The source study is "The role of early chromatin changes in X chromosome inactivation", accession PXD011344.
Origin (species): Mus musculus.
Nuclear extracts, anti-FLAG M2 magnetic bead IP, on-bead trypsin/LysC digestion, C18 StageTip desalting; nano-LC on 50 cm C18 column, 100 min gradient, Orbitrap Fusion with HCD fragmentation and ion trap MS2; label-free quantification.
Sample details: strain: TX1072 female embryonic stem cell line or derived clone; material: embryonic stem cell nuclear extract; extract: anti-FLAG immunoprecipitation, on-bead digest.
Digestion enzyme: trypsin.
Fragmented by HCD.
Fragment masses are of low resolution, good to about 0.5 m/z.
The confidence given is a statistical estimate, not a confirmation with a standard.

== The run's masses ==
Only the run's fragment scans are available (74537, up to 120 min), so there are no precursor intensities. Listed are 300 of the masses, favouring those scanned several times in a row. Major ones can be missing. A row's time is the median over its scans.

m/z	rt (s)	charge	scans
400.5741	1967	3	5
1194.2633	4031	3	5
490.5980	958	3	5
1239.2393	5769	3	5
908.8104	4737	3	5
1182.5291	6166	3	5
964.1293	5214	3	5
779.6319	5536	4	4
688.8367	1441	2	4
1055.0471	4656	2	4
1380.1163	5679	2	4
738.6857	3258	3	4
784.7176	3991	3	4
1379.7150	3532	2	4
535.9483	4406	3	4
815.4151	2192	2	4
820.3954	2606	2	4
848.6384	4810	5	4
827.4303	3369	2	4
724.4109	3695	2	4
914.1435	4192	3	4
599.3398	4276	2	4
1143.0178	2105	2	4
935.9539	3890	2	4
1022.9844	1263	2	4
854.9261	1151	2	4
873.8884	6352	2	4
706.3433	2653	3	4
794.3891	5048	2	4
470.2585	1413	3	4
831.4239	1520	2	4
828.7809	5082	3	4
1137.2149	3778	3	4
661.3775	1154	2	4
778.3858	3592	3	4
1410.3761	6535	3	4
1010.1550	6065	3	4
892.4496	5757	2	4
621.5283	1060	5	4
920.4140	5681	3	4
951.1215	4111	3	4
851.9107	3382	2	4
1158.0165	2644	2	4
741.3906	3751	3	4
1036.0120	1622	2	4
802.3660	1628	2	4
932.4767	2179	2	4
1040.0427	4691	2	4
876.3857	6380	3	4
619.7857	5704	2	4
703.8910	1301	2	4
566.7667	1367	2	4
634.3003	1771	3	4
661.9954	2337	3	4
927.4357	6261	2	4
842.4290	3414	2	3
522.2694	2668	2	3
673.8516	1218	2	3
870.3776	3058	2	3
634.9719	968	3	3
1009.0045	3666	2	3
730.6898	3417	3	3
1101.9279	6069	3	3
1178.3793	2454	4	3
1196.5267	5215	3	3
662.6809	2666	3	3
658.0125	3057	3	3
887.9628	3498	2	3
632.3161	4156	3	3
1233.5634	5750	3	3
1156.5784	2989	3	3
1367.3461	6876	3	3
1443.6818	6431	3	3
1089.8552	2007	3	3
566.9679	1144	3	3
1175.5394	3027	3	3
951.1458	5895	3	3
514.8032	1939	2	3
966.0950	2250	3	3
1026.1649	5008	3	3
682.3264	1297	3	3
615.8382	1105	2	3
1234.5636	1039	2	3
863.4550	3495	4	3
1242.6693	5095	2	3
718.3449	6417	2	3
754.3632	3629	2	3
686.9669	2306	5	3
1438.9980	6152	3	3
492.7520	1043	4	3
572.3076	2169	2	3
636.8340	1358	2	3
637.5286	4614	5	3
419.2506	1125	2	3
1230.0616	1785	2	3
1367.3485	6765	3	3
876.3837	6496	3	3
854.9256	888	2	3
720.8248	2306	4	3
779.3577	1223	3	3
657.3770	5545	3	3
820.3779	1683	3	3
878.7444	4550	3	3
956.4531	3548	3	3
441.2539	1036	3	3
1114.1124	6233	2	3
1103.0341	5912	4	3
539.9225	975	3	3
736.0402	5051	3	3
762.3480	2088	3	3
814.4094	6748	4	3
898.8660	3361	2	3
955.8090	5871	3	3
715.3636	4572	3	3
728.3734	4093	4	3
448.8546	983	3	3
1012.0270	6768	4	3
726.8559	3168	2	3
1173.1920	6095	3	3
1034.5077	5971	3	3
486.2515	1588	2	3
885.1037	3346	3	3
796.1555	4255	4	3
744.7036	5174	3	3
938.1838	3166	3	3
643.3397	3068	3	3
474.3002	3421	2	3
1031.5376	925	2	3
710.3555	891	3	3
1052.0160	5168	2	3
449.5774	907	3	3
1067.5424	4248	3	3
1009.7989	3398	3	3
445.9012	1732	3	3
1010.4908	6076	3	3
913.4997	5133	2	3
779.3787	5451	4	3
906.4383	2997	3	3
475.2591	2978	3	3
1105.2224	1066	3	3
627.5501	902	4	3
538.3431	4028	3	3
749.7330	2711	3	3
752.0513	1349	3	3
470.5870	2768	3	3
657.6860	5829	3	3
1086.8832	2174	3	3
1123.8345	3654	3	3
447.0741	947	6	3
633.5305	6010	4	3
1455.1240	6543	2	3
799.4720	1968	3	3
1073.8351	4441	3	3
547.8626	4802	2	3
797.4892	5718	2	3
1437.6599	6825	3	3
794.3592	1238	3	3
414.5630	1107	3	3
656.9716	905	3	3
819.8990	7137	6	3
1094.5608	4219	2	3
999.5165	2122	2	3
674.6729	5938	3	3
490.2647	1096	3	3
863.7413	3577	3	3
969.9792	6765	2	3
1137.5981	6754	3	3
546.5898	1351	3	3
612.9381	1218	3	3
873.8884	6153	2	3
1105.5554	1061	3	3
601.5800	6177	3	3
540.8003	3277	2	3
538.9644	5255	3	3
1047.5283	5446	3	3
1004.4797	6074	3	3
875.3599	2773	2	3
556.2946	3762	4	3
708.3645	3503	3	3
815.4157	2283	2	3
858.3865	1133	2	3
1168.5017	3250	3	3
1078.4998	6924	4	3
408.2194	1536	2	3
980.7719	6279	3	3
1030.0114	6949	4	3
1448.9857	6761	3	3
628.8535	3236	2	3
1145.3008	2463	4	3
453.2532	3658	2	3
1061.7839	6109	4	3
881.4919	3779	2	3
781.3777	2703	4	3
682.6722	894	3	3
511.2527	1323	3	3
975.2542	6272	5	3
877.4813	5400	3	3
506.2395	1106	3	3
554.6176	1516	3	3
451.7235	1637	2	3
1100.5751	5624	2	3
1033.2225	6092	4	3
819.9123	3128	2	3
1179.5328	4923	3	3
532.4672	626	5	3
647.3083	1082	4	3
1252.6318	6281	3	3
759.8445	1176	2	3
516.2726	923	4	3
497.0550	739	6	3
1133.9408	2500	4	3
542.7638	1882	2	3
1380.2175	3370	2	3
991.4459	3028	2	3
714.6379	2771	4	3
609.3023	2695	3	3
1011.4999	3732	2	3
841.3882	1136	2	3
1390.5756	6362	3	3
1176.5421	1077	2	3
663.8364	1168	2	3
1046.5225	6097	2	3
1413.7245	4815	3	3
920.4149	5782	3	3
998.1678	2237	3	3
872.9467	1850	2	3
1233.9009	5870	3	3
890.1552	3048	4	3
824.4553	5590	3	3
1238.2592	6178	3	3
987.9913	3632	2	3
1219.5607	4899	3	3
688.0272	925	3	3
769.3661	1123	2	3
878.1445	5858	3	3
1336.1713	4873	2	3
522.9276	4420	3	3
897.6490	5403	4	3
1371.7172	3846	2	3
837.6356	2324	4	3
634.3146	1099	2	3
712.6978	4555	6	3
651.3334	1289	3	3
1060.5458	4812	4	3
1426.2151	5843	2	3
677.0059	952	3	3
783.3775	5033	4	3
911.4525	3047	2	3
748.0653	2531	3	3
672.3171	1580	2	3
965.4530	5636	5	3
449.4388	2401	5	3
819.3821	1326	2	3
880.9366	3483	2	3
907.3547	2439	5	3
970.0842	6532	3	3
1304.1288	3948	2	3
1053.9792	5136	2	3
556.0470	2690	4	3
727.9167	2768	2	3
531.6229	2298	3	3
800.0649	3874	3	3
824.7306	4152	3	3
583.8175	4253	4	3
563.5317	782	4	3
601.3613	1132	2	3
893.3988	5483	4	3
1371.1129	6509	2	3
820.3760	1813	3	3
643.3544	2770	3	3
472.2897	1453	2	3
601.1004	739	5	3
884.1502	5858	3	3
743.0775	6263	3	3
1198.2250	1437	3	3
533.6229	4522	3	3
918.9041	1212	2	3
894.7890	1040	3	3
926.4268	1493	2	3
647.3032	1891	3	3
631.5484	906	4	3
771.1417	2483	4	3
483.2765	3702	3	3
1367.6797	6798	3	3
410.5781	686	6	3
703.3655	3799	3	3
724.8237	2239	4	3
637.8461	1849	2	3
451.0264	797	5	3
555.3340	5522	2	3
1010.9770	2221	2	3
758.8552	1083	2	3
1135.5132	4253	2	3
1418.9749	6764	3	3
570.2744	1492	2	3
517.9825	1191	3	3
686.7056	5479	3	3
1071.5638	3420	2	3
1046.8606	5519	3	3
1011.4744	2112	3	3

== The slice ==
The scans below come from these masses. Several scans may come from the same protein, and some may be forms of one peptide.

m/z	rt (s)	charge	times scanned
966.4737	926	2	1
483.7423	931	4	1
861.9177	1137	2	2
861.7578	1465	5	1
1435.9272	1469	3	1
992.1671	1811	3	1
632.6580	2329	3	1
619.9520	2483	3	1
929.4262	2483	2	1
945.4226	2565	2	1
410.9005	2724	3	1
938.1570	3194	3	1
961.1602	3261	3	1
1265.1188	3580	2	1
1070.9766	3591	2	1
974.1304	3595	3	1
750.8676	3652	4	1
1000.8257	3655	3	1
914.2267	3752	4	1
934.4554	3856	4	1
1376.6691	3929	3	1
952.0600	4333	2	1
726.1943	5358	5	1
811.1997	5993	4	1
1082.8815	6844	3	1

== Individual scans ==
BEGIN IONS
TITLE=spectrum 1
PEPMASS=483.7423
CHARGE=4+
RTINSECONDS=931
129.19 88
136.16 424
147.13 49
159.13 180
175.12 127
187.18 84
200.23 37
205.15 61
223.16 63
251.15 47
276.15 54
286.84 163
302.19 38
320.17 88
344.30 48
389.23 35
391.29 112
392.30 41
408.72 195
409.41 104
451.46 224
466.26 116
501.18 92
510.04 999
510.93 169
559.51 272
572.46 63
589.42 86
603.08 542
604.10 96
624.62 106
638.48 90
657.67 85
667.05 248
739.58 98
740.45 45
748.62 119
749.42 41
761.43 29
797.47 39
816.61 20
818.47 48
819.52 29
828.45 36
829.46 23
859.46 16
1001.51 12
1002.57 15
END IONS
Identified fragments:
510.04  y(8)^2+
603.08  y(10)^2+
136.16  Y immonium
559.51  y(9)^2+
667.05  y(12)^2+
286.84  y(4)^2+
175.12  y(1)
748.62  y(13)^2+
466.26  y(7)^2+
739.58  y(13)-H2O^2+
638.48  y(11)^2+
320.17  b(3)-H2O
572.46  y(4)
223.16  a(2)
344.30  y(5)^2+
251.15  b(2)
816.61  y(6)
1001.51  b(10)
Peptide candidates:
1. YSSVYGASVSDEDLKRR (near certain)
Protein: MICOS complex subunit Mic19 (Chchd3, Q9CRB9)

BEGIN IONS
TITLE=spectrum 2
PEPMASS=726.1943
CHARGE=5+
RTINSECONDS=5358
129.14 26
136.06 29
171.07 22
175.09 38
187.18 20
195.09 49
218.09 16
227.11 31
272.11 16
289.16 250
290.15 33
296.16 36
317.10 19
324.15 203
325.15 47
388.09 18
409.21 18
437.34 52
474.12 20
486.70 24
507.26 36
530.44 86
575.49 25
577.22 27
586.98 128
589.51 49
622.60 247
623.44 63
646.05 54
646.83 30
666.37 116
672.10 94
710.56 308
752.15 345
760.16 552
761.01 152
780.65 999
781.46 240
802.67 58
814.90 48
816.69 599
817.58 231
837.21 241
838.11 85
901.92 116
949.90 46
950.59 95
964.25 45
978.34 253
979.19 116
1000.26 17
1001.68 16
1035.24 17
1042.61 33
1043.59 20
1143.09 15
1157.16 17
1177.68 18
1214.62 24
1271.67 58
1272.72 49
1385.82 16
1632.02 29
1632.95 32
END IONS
Identified fragments:
780.65  y(15)^2+
816.69  b(14)^2+
760.16  y(6) or b(13)^2+
752.15  y(14)^2+
710.56  b(12)^2+
978.34  b(17)^2+
289.16  y(2)
622.60  y(11)^2+
837.21  y(16)^2+
586.98  y(10)^2+
901.92  y(17)^2+
666.37  y(19)^3+
672.10  y(12)^2+
530.44  y(9)^2+
646.05  b(11)^2+
437.34  y(7)^2+
589.51  b(10)^2+
949.90  y(18)^2+
175.09  y(1)
1042.61  y(9)-NH3
1632.95  b(14) iso1
1632.02  b(14)
486.70  y(8)^2+
1043.59  y(9)-NH3 iso1
187.18  a(2)
1177.68  b(10)
Peptide candidates:
1. LTNLNVDRNHLEVLPPEIGGCVALSVLSLRDNR (near certain)
Protein: Protein scribble homolog (Scrib, Q80U72)

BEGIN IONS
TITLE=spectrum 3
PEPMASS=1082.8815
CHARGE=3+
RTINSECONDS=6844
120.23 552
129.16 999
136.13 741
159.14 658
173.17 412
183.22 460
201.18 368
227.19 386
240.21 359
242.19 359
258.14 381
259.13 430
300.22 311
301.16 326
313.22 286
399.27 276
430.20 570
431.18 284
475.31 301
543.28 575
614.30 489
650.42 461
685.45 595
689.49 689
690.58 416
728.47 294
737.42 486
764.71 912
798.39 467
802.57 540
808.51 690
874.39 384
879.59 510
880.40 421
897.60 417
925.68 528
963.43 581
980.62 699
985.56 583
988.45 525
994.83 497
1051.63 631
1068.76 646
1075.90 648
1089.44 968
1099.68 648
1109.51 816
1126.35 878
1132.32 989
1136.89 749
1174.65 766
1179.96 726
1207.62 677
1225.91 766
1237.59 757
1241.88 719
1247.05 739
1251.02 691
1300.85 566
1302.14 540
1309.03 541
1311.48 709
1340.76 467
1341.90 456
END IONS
Identified fragments: nothing assigned
Peptide candidates: none found

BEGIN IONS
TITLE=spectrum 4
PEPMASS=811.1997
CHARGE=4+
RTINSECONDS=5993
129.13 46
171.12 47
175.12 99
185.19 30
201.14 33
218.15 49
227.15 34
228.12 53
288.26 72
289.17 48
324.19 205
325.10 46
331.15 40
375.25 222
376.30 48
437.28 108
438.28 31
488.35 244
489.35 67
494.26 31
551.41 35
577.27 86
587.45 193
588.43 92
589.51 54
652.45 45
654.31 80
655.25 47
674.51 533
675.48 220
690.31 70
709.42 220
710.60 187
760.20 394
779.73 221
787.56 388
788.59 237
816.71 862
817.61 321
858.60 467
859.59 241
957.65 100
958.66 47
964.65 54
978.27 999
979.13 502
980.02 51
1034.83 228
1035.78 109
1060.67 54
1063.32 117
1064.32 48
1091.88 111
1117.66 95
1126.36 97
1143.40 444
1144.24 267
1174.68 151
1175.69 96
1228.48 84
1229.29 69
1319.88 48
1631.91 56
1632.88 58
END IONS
Against scan 2, the neutral mass is about 385.17 Da lighter. Shared peaks include scan 2's b(14), b(14)^2+, b(17)^2+ and y(1).
Identified fragments:
978.27  b(17)^2+
816.71  b(14)^2+
674.51  y(6)
858.60  y(8)
1143.40  b(21)^2+
760.20  b(13)^2+
787.56  y(7)
488.35  y(4)
859.59  y(8) iso1
788.59  y(7) iso1
1034.83  b(18)^2+
375.25  y(3)
675.48  y(6) iso1
587.45  y(5)
1174.68  y(12)
1063.32  b(19)^2+
1091.88  b(20)^2+
957.65  y(9)
175.12  y(1)
1175.69  y(12) iso1
1117.66  y(11)
588.43  y(5) iso1
577.27  b(15)^3+
1228.48  b(23)^2+ or y(23)-NH3^2+
288.26  y(2)
489.35  y(4) iso1
1632.88  b(14) iso1
1631.91  b(14)
1060.67  y(10)
376.30  y(3) iso1
958.66  y(9) iso1
Peptide candidates:
1. LTNLNVDRNHLEVLPPEIGGCVALSVLSLR (near certain)
Protein: Protein scribble homolog (Scrib, Q80U72)

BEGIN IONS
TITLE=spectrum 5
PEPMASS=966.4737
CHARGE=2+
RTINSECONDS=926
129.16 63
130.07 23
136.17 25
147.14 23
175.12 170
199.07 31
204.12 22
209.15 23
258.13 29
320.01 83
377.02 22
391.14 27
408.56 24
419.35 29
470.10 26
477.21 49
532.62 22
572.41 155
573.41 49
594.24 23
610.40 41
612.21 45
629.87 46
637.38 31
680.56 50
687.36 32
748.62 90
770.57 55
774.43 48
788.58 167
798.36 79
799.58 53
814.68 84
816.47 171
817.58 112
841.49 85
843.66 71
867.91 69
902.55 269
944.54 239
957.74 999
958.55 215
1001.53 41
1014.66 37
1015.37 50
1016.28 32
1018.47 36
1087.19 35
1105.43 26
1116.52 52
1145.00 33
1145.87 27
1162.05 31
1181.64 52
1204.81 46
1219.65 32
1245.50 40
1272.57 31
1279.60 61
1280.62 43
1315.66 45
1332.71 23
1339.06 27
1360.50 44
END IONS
Same neutral mass as scan 1, at another charge and at about the same time. Recurring here: scan 1's y(1), y(4), y(6) and y(13)^2+.
Identified fragments:
957.74  p-H2O^2+
816.47  y(6)
175.12  y(1)
572.41  y(4)
817.58  y(6) iso1
748.62  y(13)^2+
841.49  y(15)^2+
320.01  b(3)-H2O
1116.52  b(11)
573.41  y(4) iso1
1204.81  y(10)
1315.66  y(12)-NH3
1360.50  b(13)
1245.50  b(12)
1018.47  y(8)
687.36  y(5)
419.35  b(4)-H2O
1332.71  y(12)
Peptide candidates:
1. YSSVYGASVSDEDLKRR (near certain)
Protein: MICOS complex subunit Mic19 (Chchd3, Q9CRB9)

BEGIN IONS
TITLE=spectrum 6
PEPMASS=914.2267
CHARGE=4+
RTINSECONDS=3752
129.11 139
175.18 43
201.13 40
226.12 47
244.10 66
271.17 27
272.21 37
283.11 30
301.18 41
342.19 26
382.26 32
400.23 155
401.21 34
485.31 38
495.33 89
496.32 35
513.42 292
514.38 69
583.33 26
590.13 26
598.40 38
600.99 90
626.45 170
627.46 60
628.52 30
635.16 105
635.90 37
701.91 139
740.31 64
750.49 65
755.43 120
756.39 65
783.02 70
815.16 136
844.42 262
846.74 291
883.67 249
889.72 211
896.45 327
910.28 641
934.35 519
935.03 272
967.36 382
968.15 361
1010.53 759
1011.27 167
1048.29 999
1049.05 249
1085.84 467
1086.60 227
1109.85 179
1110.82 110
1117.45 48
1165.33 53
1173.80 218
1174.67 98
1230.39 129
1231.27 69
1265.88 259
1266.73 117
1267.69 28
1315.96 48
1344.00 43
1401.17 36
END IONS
Identified fragments:
1048.29  y(30)^3+
1010.53  y(29)^3+
934.35  y(27)^3+
1085.84  y(31)^3+
967.36  y(28)^3+
896.45  y(26)^3+
513.42  b(5) or b(10)^2+
844.42  y(24)^3+
1265.88  y(24)^2+
883.67  y(17)^2+
1173.80  y(22)^2+
1109.85  y(21)^2+
626.45  b(6)
400.23  b(4)
701.91  y(20)^3+
129.11  a(2)
815.16  y(16)^2+
1230.39  y(23)^2+
755.43  b(7)
635.16  y(18)^3+
600.99  y(12)^2+
495.33  b(5)-H2O
783.02  y(22)^3+
244.10  a(3)
750.49  y(15)^2+
756.39  b(7) iso1
740.31  y(21)^3+
627.46  b(6) iso1
175.18  y(1)
1344.00  y(26)^2+
272.21  b(3)
401.21  b(4) iso1
382.26  b(4)-H2O
Peptide candidates:
1. VGDKLLEVNGVALQDAEHHEAVEALRGAGAAVQMR (near certain)
Protein: Protein scribble homolog (Scrib, Q80U72)

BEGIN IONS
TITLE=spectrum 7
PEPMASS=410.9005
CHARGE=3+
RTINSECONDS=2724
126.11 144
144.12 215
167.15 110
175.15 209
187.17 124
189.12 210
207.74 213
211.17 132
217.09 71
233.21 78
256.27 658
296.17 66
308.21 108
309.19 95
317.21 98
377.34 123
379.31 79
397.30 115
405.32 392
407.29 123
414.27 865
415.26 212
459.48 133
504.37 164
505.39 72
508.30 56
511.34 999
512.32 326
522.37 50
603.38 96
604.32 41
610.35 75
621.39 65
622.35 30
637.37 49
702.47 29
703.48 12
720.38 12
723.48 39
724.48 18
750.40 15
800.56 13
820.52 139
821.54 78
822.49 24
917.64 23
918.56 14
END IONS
Identified fragments:
511.34  y(5)
414.27  y(4)
256.27  y(5)^2+
512.32  y(5) iso1
207.74  y(4)^2+
415.26  y(4) iso1
189.12  a(2)
175.15  y(1)
820.52  y(8)
459.48  y(9)^2+
397.30  y(4)-NH3
317.21  y(3)
603.38  b(6)-H2O
821.54  y(8) iso1
610.35  y(6)
217.09  b(2)
296.17  b(3)-H2O
621.39  b(6)
508.30  b(5)
604.32  b(6)-H2O iso1
723.48  y(7)
622.35  b(6) iso1
702.47  b(7)-H2O
917.64  y(9)
724.48  y(7) iso1
918.56  y(9) iso1
720.38  b(7)
703.48  b(7)-H2O iso1
Peptide candidates:
1. DTPPPLVPPAAR (near certain)
Protein: Methylosome protein WDR77 (Wdr77, Q99J09)

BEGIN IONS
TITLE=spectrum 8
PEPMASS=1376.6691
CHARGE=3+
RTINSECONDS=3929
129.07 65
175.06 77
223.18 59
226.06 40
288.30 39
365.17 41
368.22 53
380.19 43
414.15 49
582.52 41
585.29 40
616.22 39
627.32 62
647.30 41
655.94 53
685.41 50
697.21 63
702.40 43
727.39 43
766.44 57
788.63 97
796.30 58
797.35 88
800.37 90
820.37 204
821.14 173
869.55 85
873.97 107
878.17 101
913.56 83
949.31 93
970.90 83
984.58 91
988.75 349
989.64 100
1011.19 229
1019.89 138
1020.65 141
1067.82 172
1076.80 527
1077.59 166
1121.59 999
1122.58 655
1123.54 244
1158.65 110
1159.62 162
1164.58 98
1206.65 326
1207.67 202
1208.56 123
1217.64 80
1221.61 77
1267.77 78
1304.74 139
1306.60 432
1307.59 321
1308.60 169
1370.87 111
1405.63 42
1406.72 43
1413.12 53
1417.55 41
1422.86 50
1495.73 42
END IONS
Identified fragments:
1121.59  y(32)^3+
1076.80  b(20)^2+
988.75  y(19)^2+
1011.19  b(19)-H2O^2+
820.37  b(15)^2+
1019.89  b(19)^2+
788.63  b(22)^3+
984.58  b(18)^2+
800.37  y(7)
913.56  y(8)
129.07  y(1)-H2O
223.18  a(2)
766.44  b(7)
380.19  b(3)
1495.73  y(14)
1417.55  y(27)^2+
365.17  y(3)
585.29  y(5)
Peptide candidates:
1. SYENKSGETQAVDKTDTIAIPNGVITSSSGYITNGYMSK as its M+1 isotope (likely)
2. SYENKSGETQAVDKTDTIAIPN[Deamidated]GVITSSSGYITNGYMSK (long shot)
3. SYENKSGETQAVDKTDTIAIPNGVITSSSGYITN[Deamidated]GYMSK (long shot)
A deamidated peptide is hard to tell from a heavier isotope of the unmodified one.
Protein: FMR1-interacting protein NUFIP2 (Nufip2, Q5F2E7)

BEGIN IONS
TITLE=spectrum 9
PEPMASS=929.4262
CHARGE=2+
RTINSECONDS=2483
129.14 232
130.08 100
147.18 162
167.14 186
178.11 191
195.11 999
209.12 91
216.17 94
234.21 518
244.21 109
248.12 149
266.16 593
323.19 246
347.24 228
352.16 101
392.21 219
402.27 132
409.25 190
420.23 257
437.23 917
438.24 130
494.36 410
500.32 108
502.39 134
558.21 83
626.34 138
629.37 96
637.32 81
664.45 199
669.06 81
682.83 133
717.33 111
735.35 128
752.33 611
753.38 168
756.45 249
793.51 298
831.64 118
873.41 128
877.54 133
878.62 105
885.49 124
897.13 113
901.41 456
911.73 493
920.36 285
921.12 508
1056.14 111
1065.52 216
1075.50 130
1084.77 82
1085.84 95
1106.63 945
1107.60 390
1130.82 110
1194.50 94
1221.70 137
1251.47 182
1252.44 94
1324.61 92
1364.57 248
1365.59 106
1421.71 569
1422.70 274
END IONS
Identified fragments:
195.11  b(2)
1106.63  y(10)
437.23  b(5)
752.33  b(8)
266.16  b(3)
1421.71  y(13)
234.21  y(2)
901.41  y(17)^2+
494.36  y(4)
1107.60  y(10) iso1
793.51  y(7)
920.36  p-H2O^2+
1422.70  y(13) iso1
420.23  b(5)-NH3
756.45  b(15)^2+
1364.57  b(14)
323.19  b(4)
129.14  y(1)-H2O
347.24  y(3)
1065.52  b(11)
664.45  y(6)
409.25  a(5)
167.14  a(2)
1251.47  b(13)
753.38  b(8) iso1
147.18  y(1)
248.12  b(3)-H2O
626.34  b(13)^2+
1221.70  y(11)
682.83  b(14)^2+
438.24  b(5) iso1
735.35  b(8)-NH3
1365.59  b(14) iso1
1252.44  b(13) iso1
216.17  y(2)-H2O
1194.50  b(12)
1324.61  y(12)
637.32  b(7)
Peptide candidates:
1. GHAGNPCDPTDEGIFISK (near certain)
Protein: Protein scribble homolog (Scrib, Q80U72)

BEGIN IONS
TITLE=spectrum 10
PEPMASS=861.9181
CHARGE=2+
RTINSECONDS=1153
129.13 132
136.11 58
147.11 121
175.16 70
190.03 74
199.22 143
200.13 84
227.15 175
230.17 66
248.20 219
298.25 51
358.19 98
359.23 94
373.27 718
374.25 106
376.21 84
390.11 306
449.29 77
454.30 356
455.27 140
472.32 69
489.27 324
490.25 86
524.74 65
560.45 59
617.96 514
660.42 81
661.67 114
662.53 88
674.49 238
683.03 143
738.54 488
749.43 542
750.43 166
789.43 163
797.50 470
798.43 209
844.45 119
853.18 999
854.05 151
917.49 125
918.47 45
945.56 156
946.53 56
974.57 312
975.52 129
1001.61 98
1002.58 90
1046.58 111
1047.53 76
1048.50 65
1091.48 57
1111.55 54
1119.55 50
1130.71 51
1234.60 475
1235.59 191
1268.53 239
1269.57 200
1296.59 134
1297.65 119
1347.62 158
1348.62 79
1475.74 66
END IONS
Identified fragments:
853.18  p-H2O^2+
749.43  b(5)
617.96  b(10)^2+
738.54  b(12)^2+
1234.60  b(10)
489.27  y(4)
974.57  y(9)
390.11  y(7)^2+
674.49  b(11)^2+
248.20  y(2)
1235.59  b(10) iso1
750.43  b(5) iso1
1347.62  b(11)
945.56  b(7)
129.13  a(1) or y(1)-H2O
975.52  y(9) iso1
917.49  a(7)
147.11  y(1)
358.19  y(3)-H2O
490.25  y(4) iso1
376.21  y(3)
1348.62  b(11) iso1
449.29  b(3)
472.32  y(4)-NH3
1475.74  b(12)
230.17  y(2)-H2O
524.74  b(8)^2+
1048.50  b(8)
560.45  b(9)^2+
136.11  Y immonium
1091.48  a(9)
946.53  b(7) iso1
1111.55  y(10)
1119.55  b(9)
Peptide candidates:
1. RYEYHPVCADLQTK (near certain)
Protein: MICOS complex subunit Mic19 (Chchd3, Q9CRB9)

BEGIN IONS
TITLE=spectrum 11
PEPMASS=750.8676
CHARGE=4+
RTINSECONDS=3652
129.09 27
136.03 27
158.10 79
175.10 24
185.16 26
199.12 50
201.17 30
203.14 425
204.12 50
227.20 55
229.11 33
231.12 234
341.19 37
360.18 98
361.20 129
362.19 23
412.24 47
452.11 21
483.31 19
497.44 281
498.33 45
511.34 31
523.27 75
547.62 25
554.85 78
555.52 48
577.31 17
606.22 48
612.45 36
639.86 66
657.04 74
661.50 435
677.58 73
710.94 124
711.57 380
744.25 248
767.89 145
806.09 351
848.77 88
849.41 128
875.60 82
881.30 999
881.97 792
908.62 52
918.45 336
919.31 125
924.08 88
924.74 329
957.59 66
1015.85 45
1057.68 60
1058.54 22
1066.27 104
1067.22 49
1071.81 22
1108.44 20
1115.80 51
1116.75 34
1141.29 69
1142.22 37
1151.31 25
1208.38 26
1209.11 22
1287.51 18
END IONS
Identified fragments:
203.14  a(2)
806.09  y(20)^3+
497.44  y(7)^2+
744.25  y(18)^3+
231.12  b(2)
361.20  y(2)
1066.27  y(17)^2+
360.18  b(3)
848.77  y(21)^3+
924.08  y(23)^3+
158.10  y(1)-NH3
554.85  y(8)^2+
908.62  y(14)^2+
1115.80  y(18)^2+
1015.85  y(16)^2+
612.45  y(9)^2+
136.03  Y immonium
1208.38  y(20)^2+
1151.31  y(19)^2+
175.10  y(1)
362.19  y(2) iso1
1108.44  y(8)
Peptide candidates:
1. MVEPENAVTITPLRPEDDYSPREWR (near certain)
Protein: Protein scribble homolog (Scrib, Q80U72)

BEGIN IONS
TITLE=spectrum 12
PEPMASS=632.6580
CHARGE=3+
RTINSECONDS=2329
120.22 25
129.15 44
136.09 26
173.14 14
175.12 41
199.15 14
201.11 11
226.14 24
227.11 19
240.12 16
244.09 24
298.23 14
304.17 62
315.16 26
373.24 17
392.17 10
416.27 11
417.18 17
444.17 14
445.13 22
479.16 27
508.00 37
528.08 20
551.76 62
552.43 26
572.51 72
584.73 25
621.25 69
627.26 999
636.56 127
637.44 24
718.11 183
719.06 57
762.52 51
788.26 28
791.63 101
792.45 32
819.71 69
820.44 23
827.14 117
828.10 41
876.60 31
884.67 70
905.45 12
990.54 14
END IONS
Identified fragments:
718.11  y(11)^2+
636.56  y(10)^2+
827.14  y(13)^2+
791.63  y(12)^2+
572.51  y(9)^2+
884.67  y(14)^2+
304.17  y(2)
551.76  y(13)^3+
175.12  y(1)
508.00  y(8)^2+
479.16  y(11)^3+
315.16  b(3)
136.09  Y immonium
120.22  F immonium
226.14  b(2)-H2O
244.09  b(2)
Peptide candidates:
1. QDAFYKEQLARLEER (near certain)
Protein: MICOS complex subunit Mic19 (Chchd3, Q9CRB9)

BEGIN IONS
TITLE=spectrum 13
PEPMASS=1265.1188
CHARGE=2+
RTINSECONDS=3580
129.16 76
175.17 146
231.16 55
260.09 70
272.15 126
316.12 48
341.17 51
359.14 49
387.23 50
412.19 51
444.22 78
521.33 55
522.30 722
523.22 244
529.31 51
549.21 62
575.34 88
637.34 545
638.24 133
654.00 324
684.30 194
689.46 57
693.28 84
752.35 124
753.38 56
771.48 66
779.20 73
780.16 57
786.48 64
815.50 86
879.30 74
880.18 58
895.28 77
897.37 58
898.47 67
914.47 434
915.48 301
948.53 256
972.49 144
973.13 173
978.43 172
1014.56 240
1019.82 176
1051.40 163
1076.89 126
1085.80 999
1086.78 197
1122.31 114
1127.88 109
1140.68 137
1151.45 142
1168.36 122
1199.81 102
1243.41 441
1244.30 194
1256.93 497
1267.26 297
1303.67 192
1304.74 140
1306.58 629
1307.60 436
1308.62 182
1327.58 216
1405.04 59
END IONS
Against scan 11, the neutral mass is about 471.22 Da lighter. The peaks in common include that scan's b(2) and y(1). Moved by the same mass, divided by the ion's charge: that scan's y(8) to 637.34 (y(5) here), y(20)^2+ to 972.49 (y(17)^2+ here).
Identified fragments:
1085.80  y(19)^2+
522.30  y(4)
637.34  y(5)
523.22  y(4) iso1
1327.58  y(11)-NH3
978.43  y(8)
175.17  y(1)
972.49  y(17)^2+
638.24  y(5) iso1
272.15  y(2)
752.35  y(6)
1199.81  y(21)^2+
771.48  b(7)
231.16  b(2)
341.17  y(3)-H2O
359.14  y(3)
Peptide candidates:
1. MVEPENAVTITPLRPEDDYSPR (near certain)
Protein: Protein scribble homolog (Scrib, Q80U72)

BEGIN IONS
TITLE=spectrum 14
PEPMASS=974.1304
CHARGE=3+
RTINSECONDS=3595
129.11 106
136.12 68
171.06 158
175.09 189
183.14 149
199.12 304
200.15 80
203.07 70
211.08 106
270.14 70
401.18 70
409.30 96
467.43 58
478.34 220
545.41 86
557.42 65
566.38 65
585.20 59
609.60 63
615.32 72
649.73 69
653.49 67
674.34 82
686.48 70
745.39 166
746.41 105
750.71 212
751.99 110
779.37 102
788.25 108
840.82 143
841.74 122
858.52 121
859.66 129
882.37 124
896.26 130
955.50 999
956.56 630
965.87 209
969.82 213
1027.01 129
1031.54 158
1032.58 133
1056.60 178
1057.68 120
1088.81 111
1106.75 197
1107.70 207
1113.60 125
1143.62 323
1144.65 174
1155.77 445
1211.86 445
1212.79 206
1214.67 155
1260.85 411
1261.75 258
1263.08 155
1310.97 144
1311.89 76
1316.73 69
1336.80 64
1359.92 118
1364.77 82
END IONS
Identified fragments:
955.50  y(8)
956.56  y(8) iso1
1211.86  y(23)-H3PO4^2+ or y(22)^2+
1155.77  y(21)^2+
1260.85  y(23)^2+
1143.62  y(10)
478.34  y(8)^2+
175.09  y(1) or a(2)
1056.60  y(9)
1144.65  y(10) iso1
745.39  y(6)
1214.67  y(11)
1310.97  y(25)-H3PO4^2+ or y(24)^2+
840.82  y(23)^3+ or b(17)-H3PO4^2+
858.52  y(7)
1057.68  y(9) iso1
1359.92  y(25)^2+
1088.81  b(21)^2+
746.41  y(6) iso1
545.41  y(4)
674.34  y(5)
1364.77  b(26)-H2O^2+
615.32  b(11)^2+
203.07  b(2)
401.18  b(4)
1316.73  b(12)
566.38  b(11)-H3PO4^2+
Peptide candidates:
1. MAPTPIPTRS[Phospho]PSDSSTASTPIAEQIER (likely)
2. MAPTPIPTRSPS[Phospho]DSSTASTPIAEQIER (long shot)
Positional isomers that this scan does not fully resolve.
Protein: Drebrin (Dbn1, Q9QXS6), if the peptide is right

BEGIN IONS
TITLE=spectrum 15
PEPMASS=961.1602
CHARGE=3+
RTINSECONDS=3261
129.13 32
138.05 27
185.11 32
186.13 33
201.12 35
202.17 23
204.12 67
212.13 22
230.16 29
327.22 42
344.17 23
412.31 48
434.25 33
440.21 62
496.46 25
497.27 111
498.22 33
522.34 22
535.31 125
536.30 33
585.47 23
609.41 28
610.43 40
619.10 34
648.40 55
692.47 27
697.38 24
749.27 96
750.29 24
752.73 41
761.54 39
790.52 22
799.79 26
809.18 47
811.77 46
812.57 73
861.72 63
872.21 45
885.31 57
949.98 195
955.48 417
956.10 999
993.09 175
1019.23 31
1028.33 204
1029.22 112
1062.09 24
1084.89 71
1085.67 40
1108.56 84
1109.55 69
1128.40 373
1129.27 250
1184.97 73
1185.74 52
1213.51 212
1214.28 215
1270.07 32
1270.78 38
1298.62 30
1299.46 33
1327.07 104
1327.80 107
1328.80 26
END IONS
Identified fragments:
1128.40  y(22)^2+
1213.51  y(24)^2+
1028.33  y(20)^2+
497.27  b(6)-NH3
1327.07  y(27)^2+
749.27  y(13)^2+
1108.56  y(10)
1109.55  y(10) iso1
440.21  b(5)-NH3
327.22  b(4)-NH3
498.22  b(6)-NH3 iso1
230.16  b(2)
609.41  b(7)-H2O
692.47  y(6)
697.38  b(8)-NH3
344.17  b(4)
522.34  y(4)
212.13  b(2)-H2O
Peptide candidates:
1. QTGGLGISIAGGKGSTPYKGDDEGIFISR (near certain)
Protein: Protein scribble homolog (Scrib, Q80U72)

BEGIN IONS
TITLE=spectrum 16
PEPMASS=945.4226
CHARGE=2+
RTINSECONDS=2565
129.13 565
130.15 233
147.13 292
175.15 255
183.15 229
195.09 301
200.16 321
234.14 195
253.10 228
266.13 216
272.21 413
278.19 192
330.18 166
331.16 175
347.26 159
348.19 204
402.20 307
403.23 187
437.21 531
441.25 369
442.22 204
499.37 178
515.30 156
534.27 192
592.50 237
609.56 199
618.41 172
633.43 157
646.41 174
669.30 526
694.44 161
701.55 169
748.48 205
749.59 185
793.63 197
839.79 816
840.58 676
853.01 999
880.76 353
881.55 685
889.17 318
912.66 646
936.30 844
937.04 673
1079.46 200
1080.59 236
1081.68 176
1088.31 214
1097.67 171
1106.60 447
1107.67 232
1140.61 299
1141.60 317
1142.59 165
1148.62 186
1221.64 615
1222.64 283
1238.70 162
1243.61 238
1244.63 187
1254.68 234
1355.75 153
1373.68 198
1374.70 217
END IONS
Relative to scan 9, this peptide measures about 31.99 Da heavier. Shared peaks include that scan's b(2), b(3), b(5), y(1), y(2), y(3), y(10) and y(11). Moved by the same mass: scan 9's b(7) to 669.30.
Identified fragments:
936.30  p-H2O^2+
1221.64  y(11)
129.13  y(1)-H2O
437.21  b(5)
669.30  b(7)
1106.60  y(10)
441.25  b(9)^2+
195.09  b(2)
147.13  y(1)
1222.64  y(11) iso1
1107.67  y(10) iso1
266.13  b(3)
1079.46  b(11)-H2O
234.14  y(2)
534.27  b(6)
646.41  y(6)-H2O
330.18  y(3)-NH3
347.26  y(3)
Peptide candidates:
1. GHAGNPC[Dioxidation]DPTDEGIFISK (very likely)
Protein: Protein scribble homolog (Scrib, Q80U72)

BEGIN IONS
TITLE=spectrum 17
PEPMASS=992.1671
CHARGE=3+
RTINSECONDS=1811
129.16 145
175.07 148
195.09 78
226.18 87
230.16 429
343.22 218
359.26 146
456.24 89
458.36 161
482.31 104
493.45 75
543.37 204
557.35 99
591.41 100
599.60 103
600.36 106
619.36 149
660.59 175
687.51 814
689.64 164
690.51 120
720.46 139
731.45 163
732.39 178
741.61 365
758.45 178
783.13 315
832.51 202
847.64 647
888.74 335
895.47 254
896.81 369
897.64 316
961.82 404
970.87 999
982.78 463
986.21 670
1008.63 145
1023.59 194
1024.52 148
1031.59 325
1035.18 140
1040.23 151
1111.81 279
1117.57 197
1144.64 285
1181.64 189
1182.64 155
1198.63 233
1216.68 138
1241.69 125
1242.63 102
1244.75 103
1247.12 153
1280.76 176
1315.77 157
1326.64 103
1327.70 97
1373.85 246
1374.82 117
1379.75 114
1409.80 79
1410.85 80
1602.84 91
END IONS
Identified fragments:
986.21  p-H2O^3+
847.64  b(15)^2+
230.16  y(4)^2+
961.82  b(17)^2+
896.81  b(16)^2+
783.13  b(14)^2+
895.47  b(7)
1023.59  b(8)
1181.64  y(10)
732.39  b(6)
1280.76  y(11)
660.59  b(11)^2+
458.36  y(4)
1182.64  y(10) iso1
1247.12  y(22)^2+
1040.23  y(19)^2+
619.36  b(5)
175.07  y(1)
1024.52  b(8) iso1
359.26  y(3)
1035.18  b(18)^2+
720.46  y(6)
1379.75  y(24)^2+
482.31  b(4)
591.41  y(10)^2+ or a(5)
557.35  y(5)
1410.85  y(12) iso1
1409.80  y(12)
Peptide candidates:
1. KSEHHLYKPQASSAEVEM[Oxidation]NAYVVLAR as its M+1 isotope (likely)
2. KSEHHLYKPQ[Deamidated]ASSAEVEM[Oxidation]NAYVVLAR (long shot)
Protein: Murinoglobulin-1 (Mug1, P28665)

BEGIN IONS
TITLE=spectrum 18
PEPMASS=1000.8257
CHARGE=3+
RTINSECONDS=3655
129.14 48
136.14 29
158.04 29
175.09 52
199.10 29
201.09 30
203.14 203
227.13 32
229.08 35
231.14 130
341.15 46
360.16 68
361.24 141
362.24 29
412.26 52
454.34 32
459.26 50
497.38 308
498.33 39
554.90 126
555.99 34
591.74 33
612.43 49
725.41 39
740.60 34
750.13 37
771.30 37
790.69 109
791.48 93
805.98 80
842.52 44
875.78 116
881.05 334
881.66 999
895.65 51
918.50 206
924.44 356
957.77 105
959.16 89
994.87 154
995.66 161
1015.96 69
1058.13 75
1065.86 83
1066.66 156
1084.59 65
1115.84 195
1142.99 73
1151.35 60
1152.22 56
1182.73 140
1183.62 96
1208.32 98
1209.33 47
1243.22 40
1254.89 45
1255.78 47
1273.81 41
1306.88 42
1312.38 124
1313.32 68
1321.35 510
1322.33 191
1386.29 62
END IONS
Same neutral mass as scan 11, in a different charge state and at about the same time. Recurring here: scan 11's y(8)^2+, y(9)^2+, y(17)^2+, y(18)^2+, y(19)^2+, y(20)^2+, y(20)^3+ and y(23)^3+.
Identified fragments:
1321.35  y(22)^2+
924.44  y(23)^3+
497.38  y(7)^2+
918.50  y(23)-H2O^3+ or y(23)-NH3^3+
203.14  a(2)
1115.84  y(18)^2+
995.66  b(18)-H2O^2+
994.87  p-H2O^3+
361.24  y(2)
231.14  b(2)
554.90  y(8)^2+
1208.32  y(20)^2+
959.16  y(15)^2+
1065.86  y(17)^2+
805.98  y(20)^3+
360.16  b(3)
1084.59  b(10)
1151.35  y(19)^2+
175.09  y(1)
612.43  y(9)^2+
771.30  b(7)
136.14  Y immonium
158.04  y(1)-NH3
362.24  y(2) iso1
Peptide candidates:
1. MVEPENAVTITPLRPEDDYSPREWR (near certain)
Protein: Protein scribble homolog (Scrib, Q80U72)

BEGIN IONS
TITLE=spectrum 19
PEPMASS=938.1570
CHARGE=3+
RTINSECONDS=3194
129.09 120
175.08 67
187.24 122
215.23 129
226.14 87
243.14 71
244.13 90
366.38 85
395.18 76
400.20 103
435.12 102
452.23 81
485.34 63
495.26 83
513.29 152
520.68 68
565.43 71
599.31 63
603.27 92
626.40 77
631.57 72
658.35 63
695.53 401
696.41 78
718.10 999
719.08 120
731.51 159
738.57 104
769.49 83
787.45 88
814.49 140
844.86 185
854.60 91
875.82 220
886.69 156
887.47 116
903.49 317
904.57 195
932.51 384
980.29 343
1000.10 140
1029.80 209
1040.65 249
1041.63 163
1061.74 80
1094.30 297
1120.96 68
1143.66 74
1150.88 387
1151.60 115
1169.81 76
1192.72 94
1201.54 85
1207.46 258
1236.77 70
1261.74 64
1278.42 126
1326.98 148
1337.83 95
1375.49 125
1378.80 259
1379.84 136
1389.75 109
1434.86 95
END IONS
Compared with scan 6, the neutral mass is about 841.43 Da lighter. The peaks in common include scan 6's b(4), b(6) and y(1). Moved by the same mass, divided by the ion's charge: scan 6's y(24)^2+ to 844.86 (y(15)^2+ here).
Identified fragments:
1150.88  y(21)^2+
932.51  p-H2O^3+
980.29  y(18)^2+
1094.30  y(20)^2+
1207.46  y(22)^2+
1029.80  y(19)^2+
844.86  y(15)^2+
513.29  b(5)
129.09  a(2)
400.20  b(4)
854.60  b(8)
244.13  a(3)
787.45  y(7)
769.49  y(7)-H2O
495.26  b(5)-H2O
1061.74  y(9)
626.40  b(6)
631.57  y(11)^2+
175.08  y(1)
1261.74  y(11)
658.35  y(6)
Peptide candidates:
1. VGDKLLEVNGVALQDAEHHEAVEALR (very likely)
Protein: Protein scribble homolog (Scrib, Q80U72)

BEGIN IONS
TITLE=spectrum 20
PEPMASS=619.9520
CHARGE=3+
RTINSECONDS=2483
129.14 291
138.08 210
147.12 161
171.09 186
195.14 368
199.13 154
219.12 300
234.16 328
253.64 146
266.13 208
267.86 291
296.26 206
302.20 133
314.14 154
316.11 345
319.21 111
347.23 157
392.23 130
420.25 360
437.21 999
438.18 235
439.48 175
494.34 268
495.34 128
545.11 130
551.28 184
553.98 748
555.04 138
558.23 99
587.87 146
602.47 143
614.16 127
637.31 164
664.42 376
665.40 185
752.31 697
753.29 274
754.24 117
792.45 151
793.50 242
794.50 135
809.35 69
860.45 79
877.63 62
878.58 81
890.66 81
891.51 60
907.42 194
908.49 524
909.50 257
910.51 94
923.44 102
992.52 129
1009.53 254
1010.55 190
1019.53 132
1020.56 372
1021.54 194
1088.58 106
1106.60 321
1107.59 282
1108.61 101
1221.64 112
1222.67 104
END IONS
Same neutral mass as scan 9, at another charge and at about the same time. The peaks in common include scan 9's y(1), y(2), y(3), y(4), y(6), y(7), y(10) and y(11).
Identified fragments:
437.21  b(5)
553.98  y(10)^2+
752.31  b(8)
908.49  y(8)
664.42  y(6)
195.14  b(2)
234.16  y(2)
1106.60  y(10)
219.12  b(5)^2+
129.14  y(1)-H2O
267.86  b(6)^2+
1107.59  y(10) iso1
753.29  b(8) iso1
494.34  y(4)
909.50  y(8) iso1
1009.53  y(9)
793.50  y(7)
438.18  b(5) iso1
266.13  b(3)
1010.55  y(9) iso1
665.40  y(6) iso1
637.31  b(7)
147.12  y(1)
347.23  y(3)
602.47  y(11)-H2O^2+
794.50  y(7) iso1
992.52  y(9)-NH3
614.16  p-H2O^3+
1221.64  y(11)
319.21  b(7)^2+
1088.58  y(10)-H2O
1222.67  y(11) iso1
Peptide candidates:
1. GHAGNPCDPTDEGIFISK (near certain)
Protein: Protein scribble homolog (Scrib, Q80U72)

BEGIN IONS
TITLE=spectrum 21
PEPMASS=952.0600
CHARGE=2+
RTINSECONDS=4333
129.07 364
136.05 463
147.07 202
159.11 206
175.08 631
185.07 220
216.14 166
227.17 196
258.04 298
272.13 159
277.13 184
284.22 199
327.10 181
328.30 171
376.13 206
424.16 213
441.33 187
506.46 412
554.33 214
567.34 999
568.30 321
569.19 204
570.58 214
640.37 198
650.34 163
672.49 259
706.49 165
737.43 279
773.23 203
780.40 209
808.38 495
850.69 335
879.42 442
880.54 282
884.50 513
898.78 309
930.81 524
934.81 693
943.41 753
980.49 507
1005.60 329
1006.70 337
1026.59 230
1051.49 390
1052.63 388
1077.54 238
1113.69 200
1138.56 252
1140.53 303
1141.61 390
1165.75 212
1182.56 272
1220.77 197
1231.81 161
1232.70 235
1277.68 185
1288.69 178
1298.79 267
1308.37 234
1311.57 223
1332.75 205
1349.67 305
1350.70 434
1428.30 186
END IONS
Identified fragments:
943.41  p-H2O^2+
175.08  y(1)
808.38  b(16)^2+
1005.60  b(10)
1349.67  y(12)
672.49  y(6)
1026.59  y(9)
570.58  y(10)^2+
554.33  b(6)
424.16  b(5)-NH3
1332.75  b(13)
441.33  b(5)
1231.81  b(12)
Peptide candidates:
1. GGGLRLPLLQPETPVSLR (near certain)
Protein: Protein scribble homolog (Scrib, Q80U72)

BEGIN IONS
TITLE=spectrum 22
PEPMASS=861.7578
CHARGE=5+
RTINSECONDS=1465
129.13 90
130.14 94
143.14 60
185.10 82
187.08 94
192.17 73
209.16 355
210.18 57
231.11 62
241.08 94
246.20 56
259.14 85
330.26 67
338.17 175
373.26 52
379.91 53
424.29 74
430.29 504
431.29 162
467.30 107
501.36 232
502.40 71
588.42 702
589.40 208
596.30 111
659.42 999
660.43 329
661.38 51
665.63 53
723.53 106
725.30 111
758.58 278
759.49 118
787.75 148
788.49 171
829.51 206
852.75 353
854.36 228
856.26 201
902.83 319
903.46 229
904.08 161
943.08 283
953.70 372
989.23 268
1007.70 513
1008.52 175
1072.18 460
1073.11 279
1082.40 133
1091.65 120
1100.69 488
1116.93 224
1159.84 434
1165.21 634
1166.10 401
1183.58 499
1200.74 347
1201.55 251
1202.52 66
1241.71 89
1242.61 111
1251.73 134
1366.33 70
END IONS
Identified fragments:
659.42  y(7)
588.42  y(6)
1165.21  b(19)^2+
1007.70  b(16)^2+
430.29  y(4)
1183.58  b(30)^3+
1100.69  b(18)^2+
1072.18  b(17)^2+
1159.84  b(29)^3+
953.70  y(18)^2+
209.16  b(2)
852.75  y(16)^2+
1200.74  b(20)^2+
660.43  y(7) iso1
943.08  b(15)^2+
758.58  y(8)
989.23  y(19)^2+
501.36  y(5)
854.36  b(7)
589.40  y(6) iso1
829.51  y(9)
338.17  b(3)
431.29  y(4) iso1
1082.40  y(21)^2+
759.49  y(8) iso1
596.30  b(5)
725.30  b(6)
467.30  b(4)
723.53  y(14)^2+
130.14  y(1)-NH3
129.13  y(1)-H2O
192.17  b(2)-NH3
502.40  y(5) iso1
330.26  y(7)^2+
246.20  y(2)
379.91  y(8)^2+
Peptide candidates:
1. AHEEEEEEEEENRDEEEGEATTEEDDKEEAVASAPSVK (near certain)
Protein: Protein scribble homolog (Scrib, Q80U72)

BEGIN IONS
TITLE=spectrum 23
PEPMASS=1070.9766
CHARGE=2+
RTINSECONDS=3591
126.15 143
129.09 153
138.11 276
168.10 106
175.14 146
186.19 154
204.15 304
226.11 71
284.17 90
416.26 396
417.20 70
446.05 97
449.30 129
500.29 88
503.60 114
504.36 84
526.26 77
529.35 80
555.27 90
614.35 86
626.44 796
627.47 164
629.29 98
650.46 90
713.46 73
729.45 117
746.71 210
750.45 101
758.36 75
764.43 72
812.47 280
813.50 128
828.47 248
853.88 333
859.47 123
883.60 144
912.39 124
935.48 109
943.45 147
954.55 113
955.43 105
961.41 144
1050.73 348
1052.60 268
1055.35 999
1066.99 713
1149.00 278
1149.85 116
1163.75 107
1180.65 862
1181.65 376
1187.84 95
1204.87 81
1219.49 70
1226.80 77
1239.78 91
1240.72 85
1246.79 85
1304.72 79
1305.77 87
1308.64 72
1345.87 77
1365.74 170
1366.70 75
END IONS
Identified fragments:
1180.65  y(11)
626.44  y(6)
416.26  y(4)
1181.65  y(11) iso1
812.47  y(7)
1365.74  y(13)
627.47  y(6) iso1
943.45  b(9)-H2O
175.14  y(1)
883.60  y(8)
961.41  b(9)
813.50  y(7) iso1
954.55  y(9)
629.29  b(6)-H2O
284.17  b(3)-H2O
500.29  b(5)-H2O
529.35  y(5)
1366.70  y(13) iso1
758.36  b(7)-H2O
1308.64  y(12)
417.20  y(4) iso1
Peptide candidates:
1. EDGESEEGQPEAAWPLPSGR (near certain)
Protein: Protein scribble homolog (Scrib, Q80U72)

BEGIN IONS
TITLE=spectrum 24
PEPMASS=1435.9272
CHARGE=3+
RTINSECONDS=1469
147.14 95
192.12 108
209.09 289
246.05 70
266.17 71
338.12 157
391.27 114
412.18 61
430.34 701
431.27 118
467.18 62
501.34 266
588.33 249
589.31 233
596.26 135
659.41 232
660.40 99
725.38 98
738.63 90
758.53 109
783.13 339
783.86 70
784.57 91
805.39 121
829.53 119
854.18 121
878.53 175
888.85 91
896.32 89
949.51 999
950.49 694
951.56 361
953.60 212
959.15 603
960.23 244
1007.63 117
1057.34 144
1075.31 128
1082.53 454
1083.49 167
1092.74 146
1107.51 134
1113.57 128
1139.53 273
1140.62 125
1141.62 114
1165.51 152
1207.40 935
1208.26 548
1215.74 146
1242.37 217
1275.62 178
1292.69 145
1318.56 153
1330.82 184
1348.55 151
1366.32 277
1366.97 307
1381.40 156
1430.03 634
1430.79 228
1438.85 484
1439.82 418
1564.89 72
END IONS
Identified fragments:
430.34  y(4)
1430.03  p-H2O^3+
1366.97  b(23)^2+ or y(36)^3+
209.09  b(2)
501.34  y(5)
588.33  y(6)
659.41  y(7)
953.60  y(18)^2+
1330.82  y(13)
1275.62  y(24)^2+
338.12  b(3)
1165.51  b(19)^2+
1215.74  y(12)
596.26  b(5)
829.53  y(9)
431.27  y(4) iso1
758.53  y(8)
660.40  y(7) iso1
725.38  b(6)
147.14  y(1)
246.05  y(2)
467.18  b(4)
412.18  y(4)-H2O
Peptide candidates:
1. AHEEEEEEEEEN[Deamidated]RDEEEGEATTEEDDKEEAVASAPSVK (long shot)
2. AHEEEEEEEEENRDEEEGEATTEEDDKEEAVASAPSVK as its M+1 isotope (long shot)
A deamidated peptide is hard to tell from a heavier isotope of the unmodified one.
Protein: Protein scribble homolog (Scrib, Q80U72), if the peptide is right

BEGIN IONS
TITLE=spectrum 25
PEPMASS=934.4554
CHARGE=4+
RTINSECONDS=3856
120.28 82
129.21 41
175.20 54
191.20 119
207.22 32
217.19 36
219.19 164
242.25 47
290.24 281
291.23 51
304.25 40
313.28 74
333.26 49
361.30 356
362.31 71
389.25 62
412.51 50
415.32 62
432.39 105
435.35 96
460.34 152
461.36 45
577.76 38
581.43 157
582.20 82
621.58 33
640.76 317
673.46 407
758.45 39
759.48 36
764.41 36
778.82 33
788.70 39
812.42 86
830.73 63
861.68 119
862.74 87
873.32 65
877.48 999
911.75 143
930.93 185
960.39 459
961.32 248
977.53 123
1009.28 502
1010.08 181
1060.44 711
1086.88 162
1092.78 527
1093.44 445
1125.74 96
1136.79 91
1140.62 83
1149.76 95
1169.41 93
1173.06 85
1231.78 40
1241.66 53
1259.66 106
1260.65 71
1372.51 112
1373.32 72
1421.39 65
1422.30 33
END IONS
Identified fragments:
1060.44  y(29)^3+
1092.78  y(30)^3+
1009.28  y(18)^2+
960.39  y(17)^2+
673.46  y(18)^3+
361.30  b(4)
640.76  y(17)^3+
290.24  b(3)
219.19  b(2)
581.43  y(9)^2+
460.34  y(3) or b(5)
911.75  y(17)-H3PO4^2+
861.68  y(15)^2+
191.20  a(2)
1372.51  y(26)-H3PO4^2+ or y(25)^2+
1259.66  y(23)^2+
432.39  a(5)
1125.74  y(31)^3+
1173.06  y(33)^3+
1140.62  y(33)-H3PO4^3+
120.28  F immonium
362.31  b(4) iso1
1421.39  y(26)^2+
175.20  y(1)
333.26  a(4)
304.25  y(2)
Peptide candidates:
1. AFAAVPTVHPPENSATQPPTPGPAAS[Phospho]PEQLSFRER (likely)
2. AFAAVPTVHPPENSATQPPT[Phospho]PGPAASPEQLSFRER (long shot)
Positional isomers that this scan does not fully resolve.
Protein: Protein scribble homolog (Scrib, Q80U72), if the peptide is right

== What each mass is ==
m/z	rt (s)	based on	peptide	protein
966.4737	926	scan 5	YSSVYGASVSDEDLKRR	Chchd3
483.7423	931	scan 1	YSSVYGASVSDEDLKRR	Chchd3
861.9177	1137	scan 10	RYEYHPVCADLQTK	Chchd3
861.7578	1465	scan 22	AHEEEEEEEEENRDEEEGEATTEEDDKEEAVASAPSVK	Scrib
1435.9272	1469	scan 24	AHEEEEEEEEEN[Deamidated]RDEEEGEATTEEDDKEEAVASAPSVK (only a guess)	Scrib, if the peptide is right
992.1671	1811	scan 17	KSEHHLYKPQASSAEVEM[Oxidation]NAYVVLAR as its M+1 isotope (modification uncertain)	Mug1
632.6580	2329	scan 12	QDAFYKEQLARLEER	Chchd3
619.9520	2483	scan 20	GHAGNPCDPTDEGIFISK	Scrib
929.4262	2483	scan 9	GHAGNPCDPTDEGIFISK	Scrib
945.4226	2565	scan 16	GHAGNPC[Dioxidation]DPTDEGIFISK	Scrib
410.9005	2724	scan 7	DTPPPLVPPAAR	Wdr77
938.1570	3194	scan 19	VGDKLLEVNGVALQDAEHHEAVEALR	Scrib
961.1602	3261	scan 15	QTGGLGISIAGGKGSTPYKGDDEGIFISR	Scrib
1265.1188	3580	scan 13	MVEPENAVTITPLRPEDDYSPR	Scrib
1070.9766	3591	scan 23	EDGESEEGQPEAAWPLPSGR	Scrib
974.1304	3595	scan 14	MAPTPIPTRS[Phospho]PSDSSTASTPIAEQIER (uncertain)	Dbn1, if the peptide is right
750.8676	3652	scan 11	MVEPENAVTITPLRPEDDYSPREWR	Scrib
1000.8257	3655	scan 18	MVEPENAVTITPLRPEDDYSPREWR	Scrib
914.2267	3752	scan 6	VGDKLLEVNGVALQDAEHHEAVEALRGAGAAVQMR	Scrib
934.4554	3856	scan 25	AFAAVPTVHPPENSATQPPTPGPAAS[Phospho]PEQLSFRER (uncertain)	Scrib, if the peptide is right
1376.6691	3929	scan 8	SYENKSGETQAVDKTDTIAIPNGVITSSSGYITNGYMSK as its M+1 isotope (uncertain)	Nufip2
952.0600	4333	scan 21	GGGLRLPLLQPETPVSLR	Scrib
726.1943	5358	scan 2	LTNLNVDRNHLEVLPPEIGGCVALSVLSLRDNR	Scrib
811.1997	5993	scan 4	LTNLNVDRNHLEVLPPEIGGCVALSVLSLR	Scrib
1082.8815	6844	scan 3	unknown	-

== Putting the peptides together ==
- Scans 1, 5, 10 and 12: 3 peptides of MICOS complex subunit Mic19 (Chchd3, Q9CRB9). These scans cover residues 49-65, 137-151 and 176-189 of its 227 residues.
- Scans 2, 4, 6, 9, 11, 13, 15, 16, 18, 19, 20, 21, 22 and 23: 11 peptides of Protein scribble homolog (Scrib, Q80U72). These scans cover residues 314-346, 579-598, 654-691, 720-748, 762-796, 802-844 and 1107-1124 of its 1665 residues. Scans 24 and 25 may belong here too.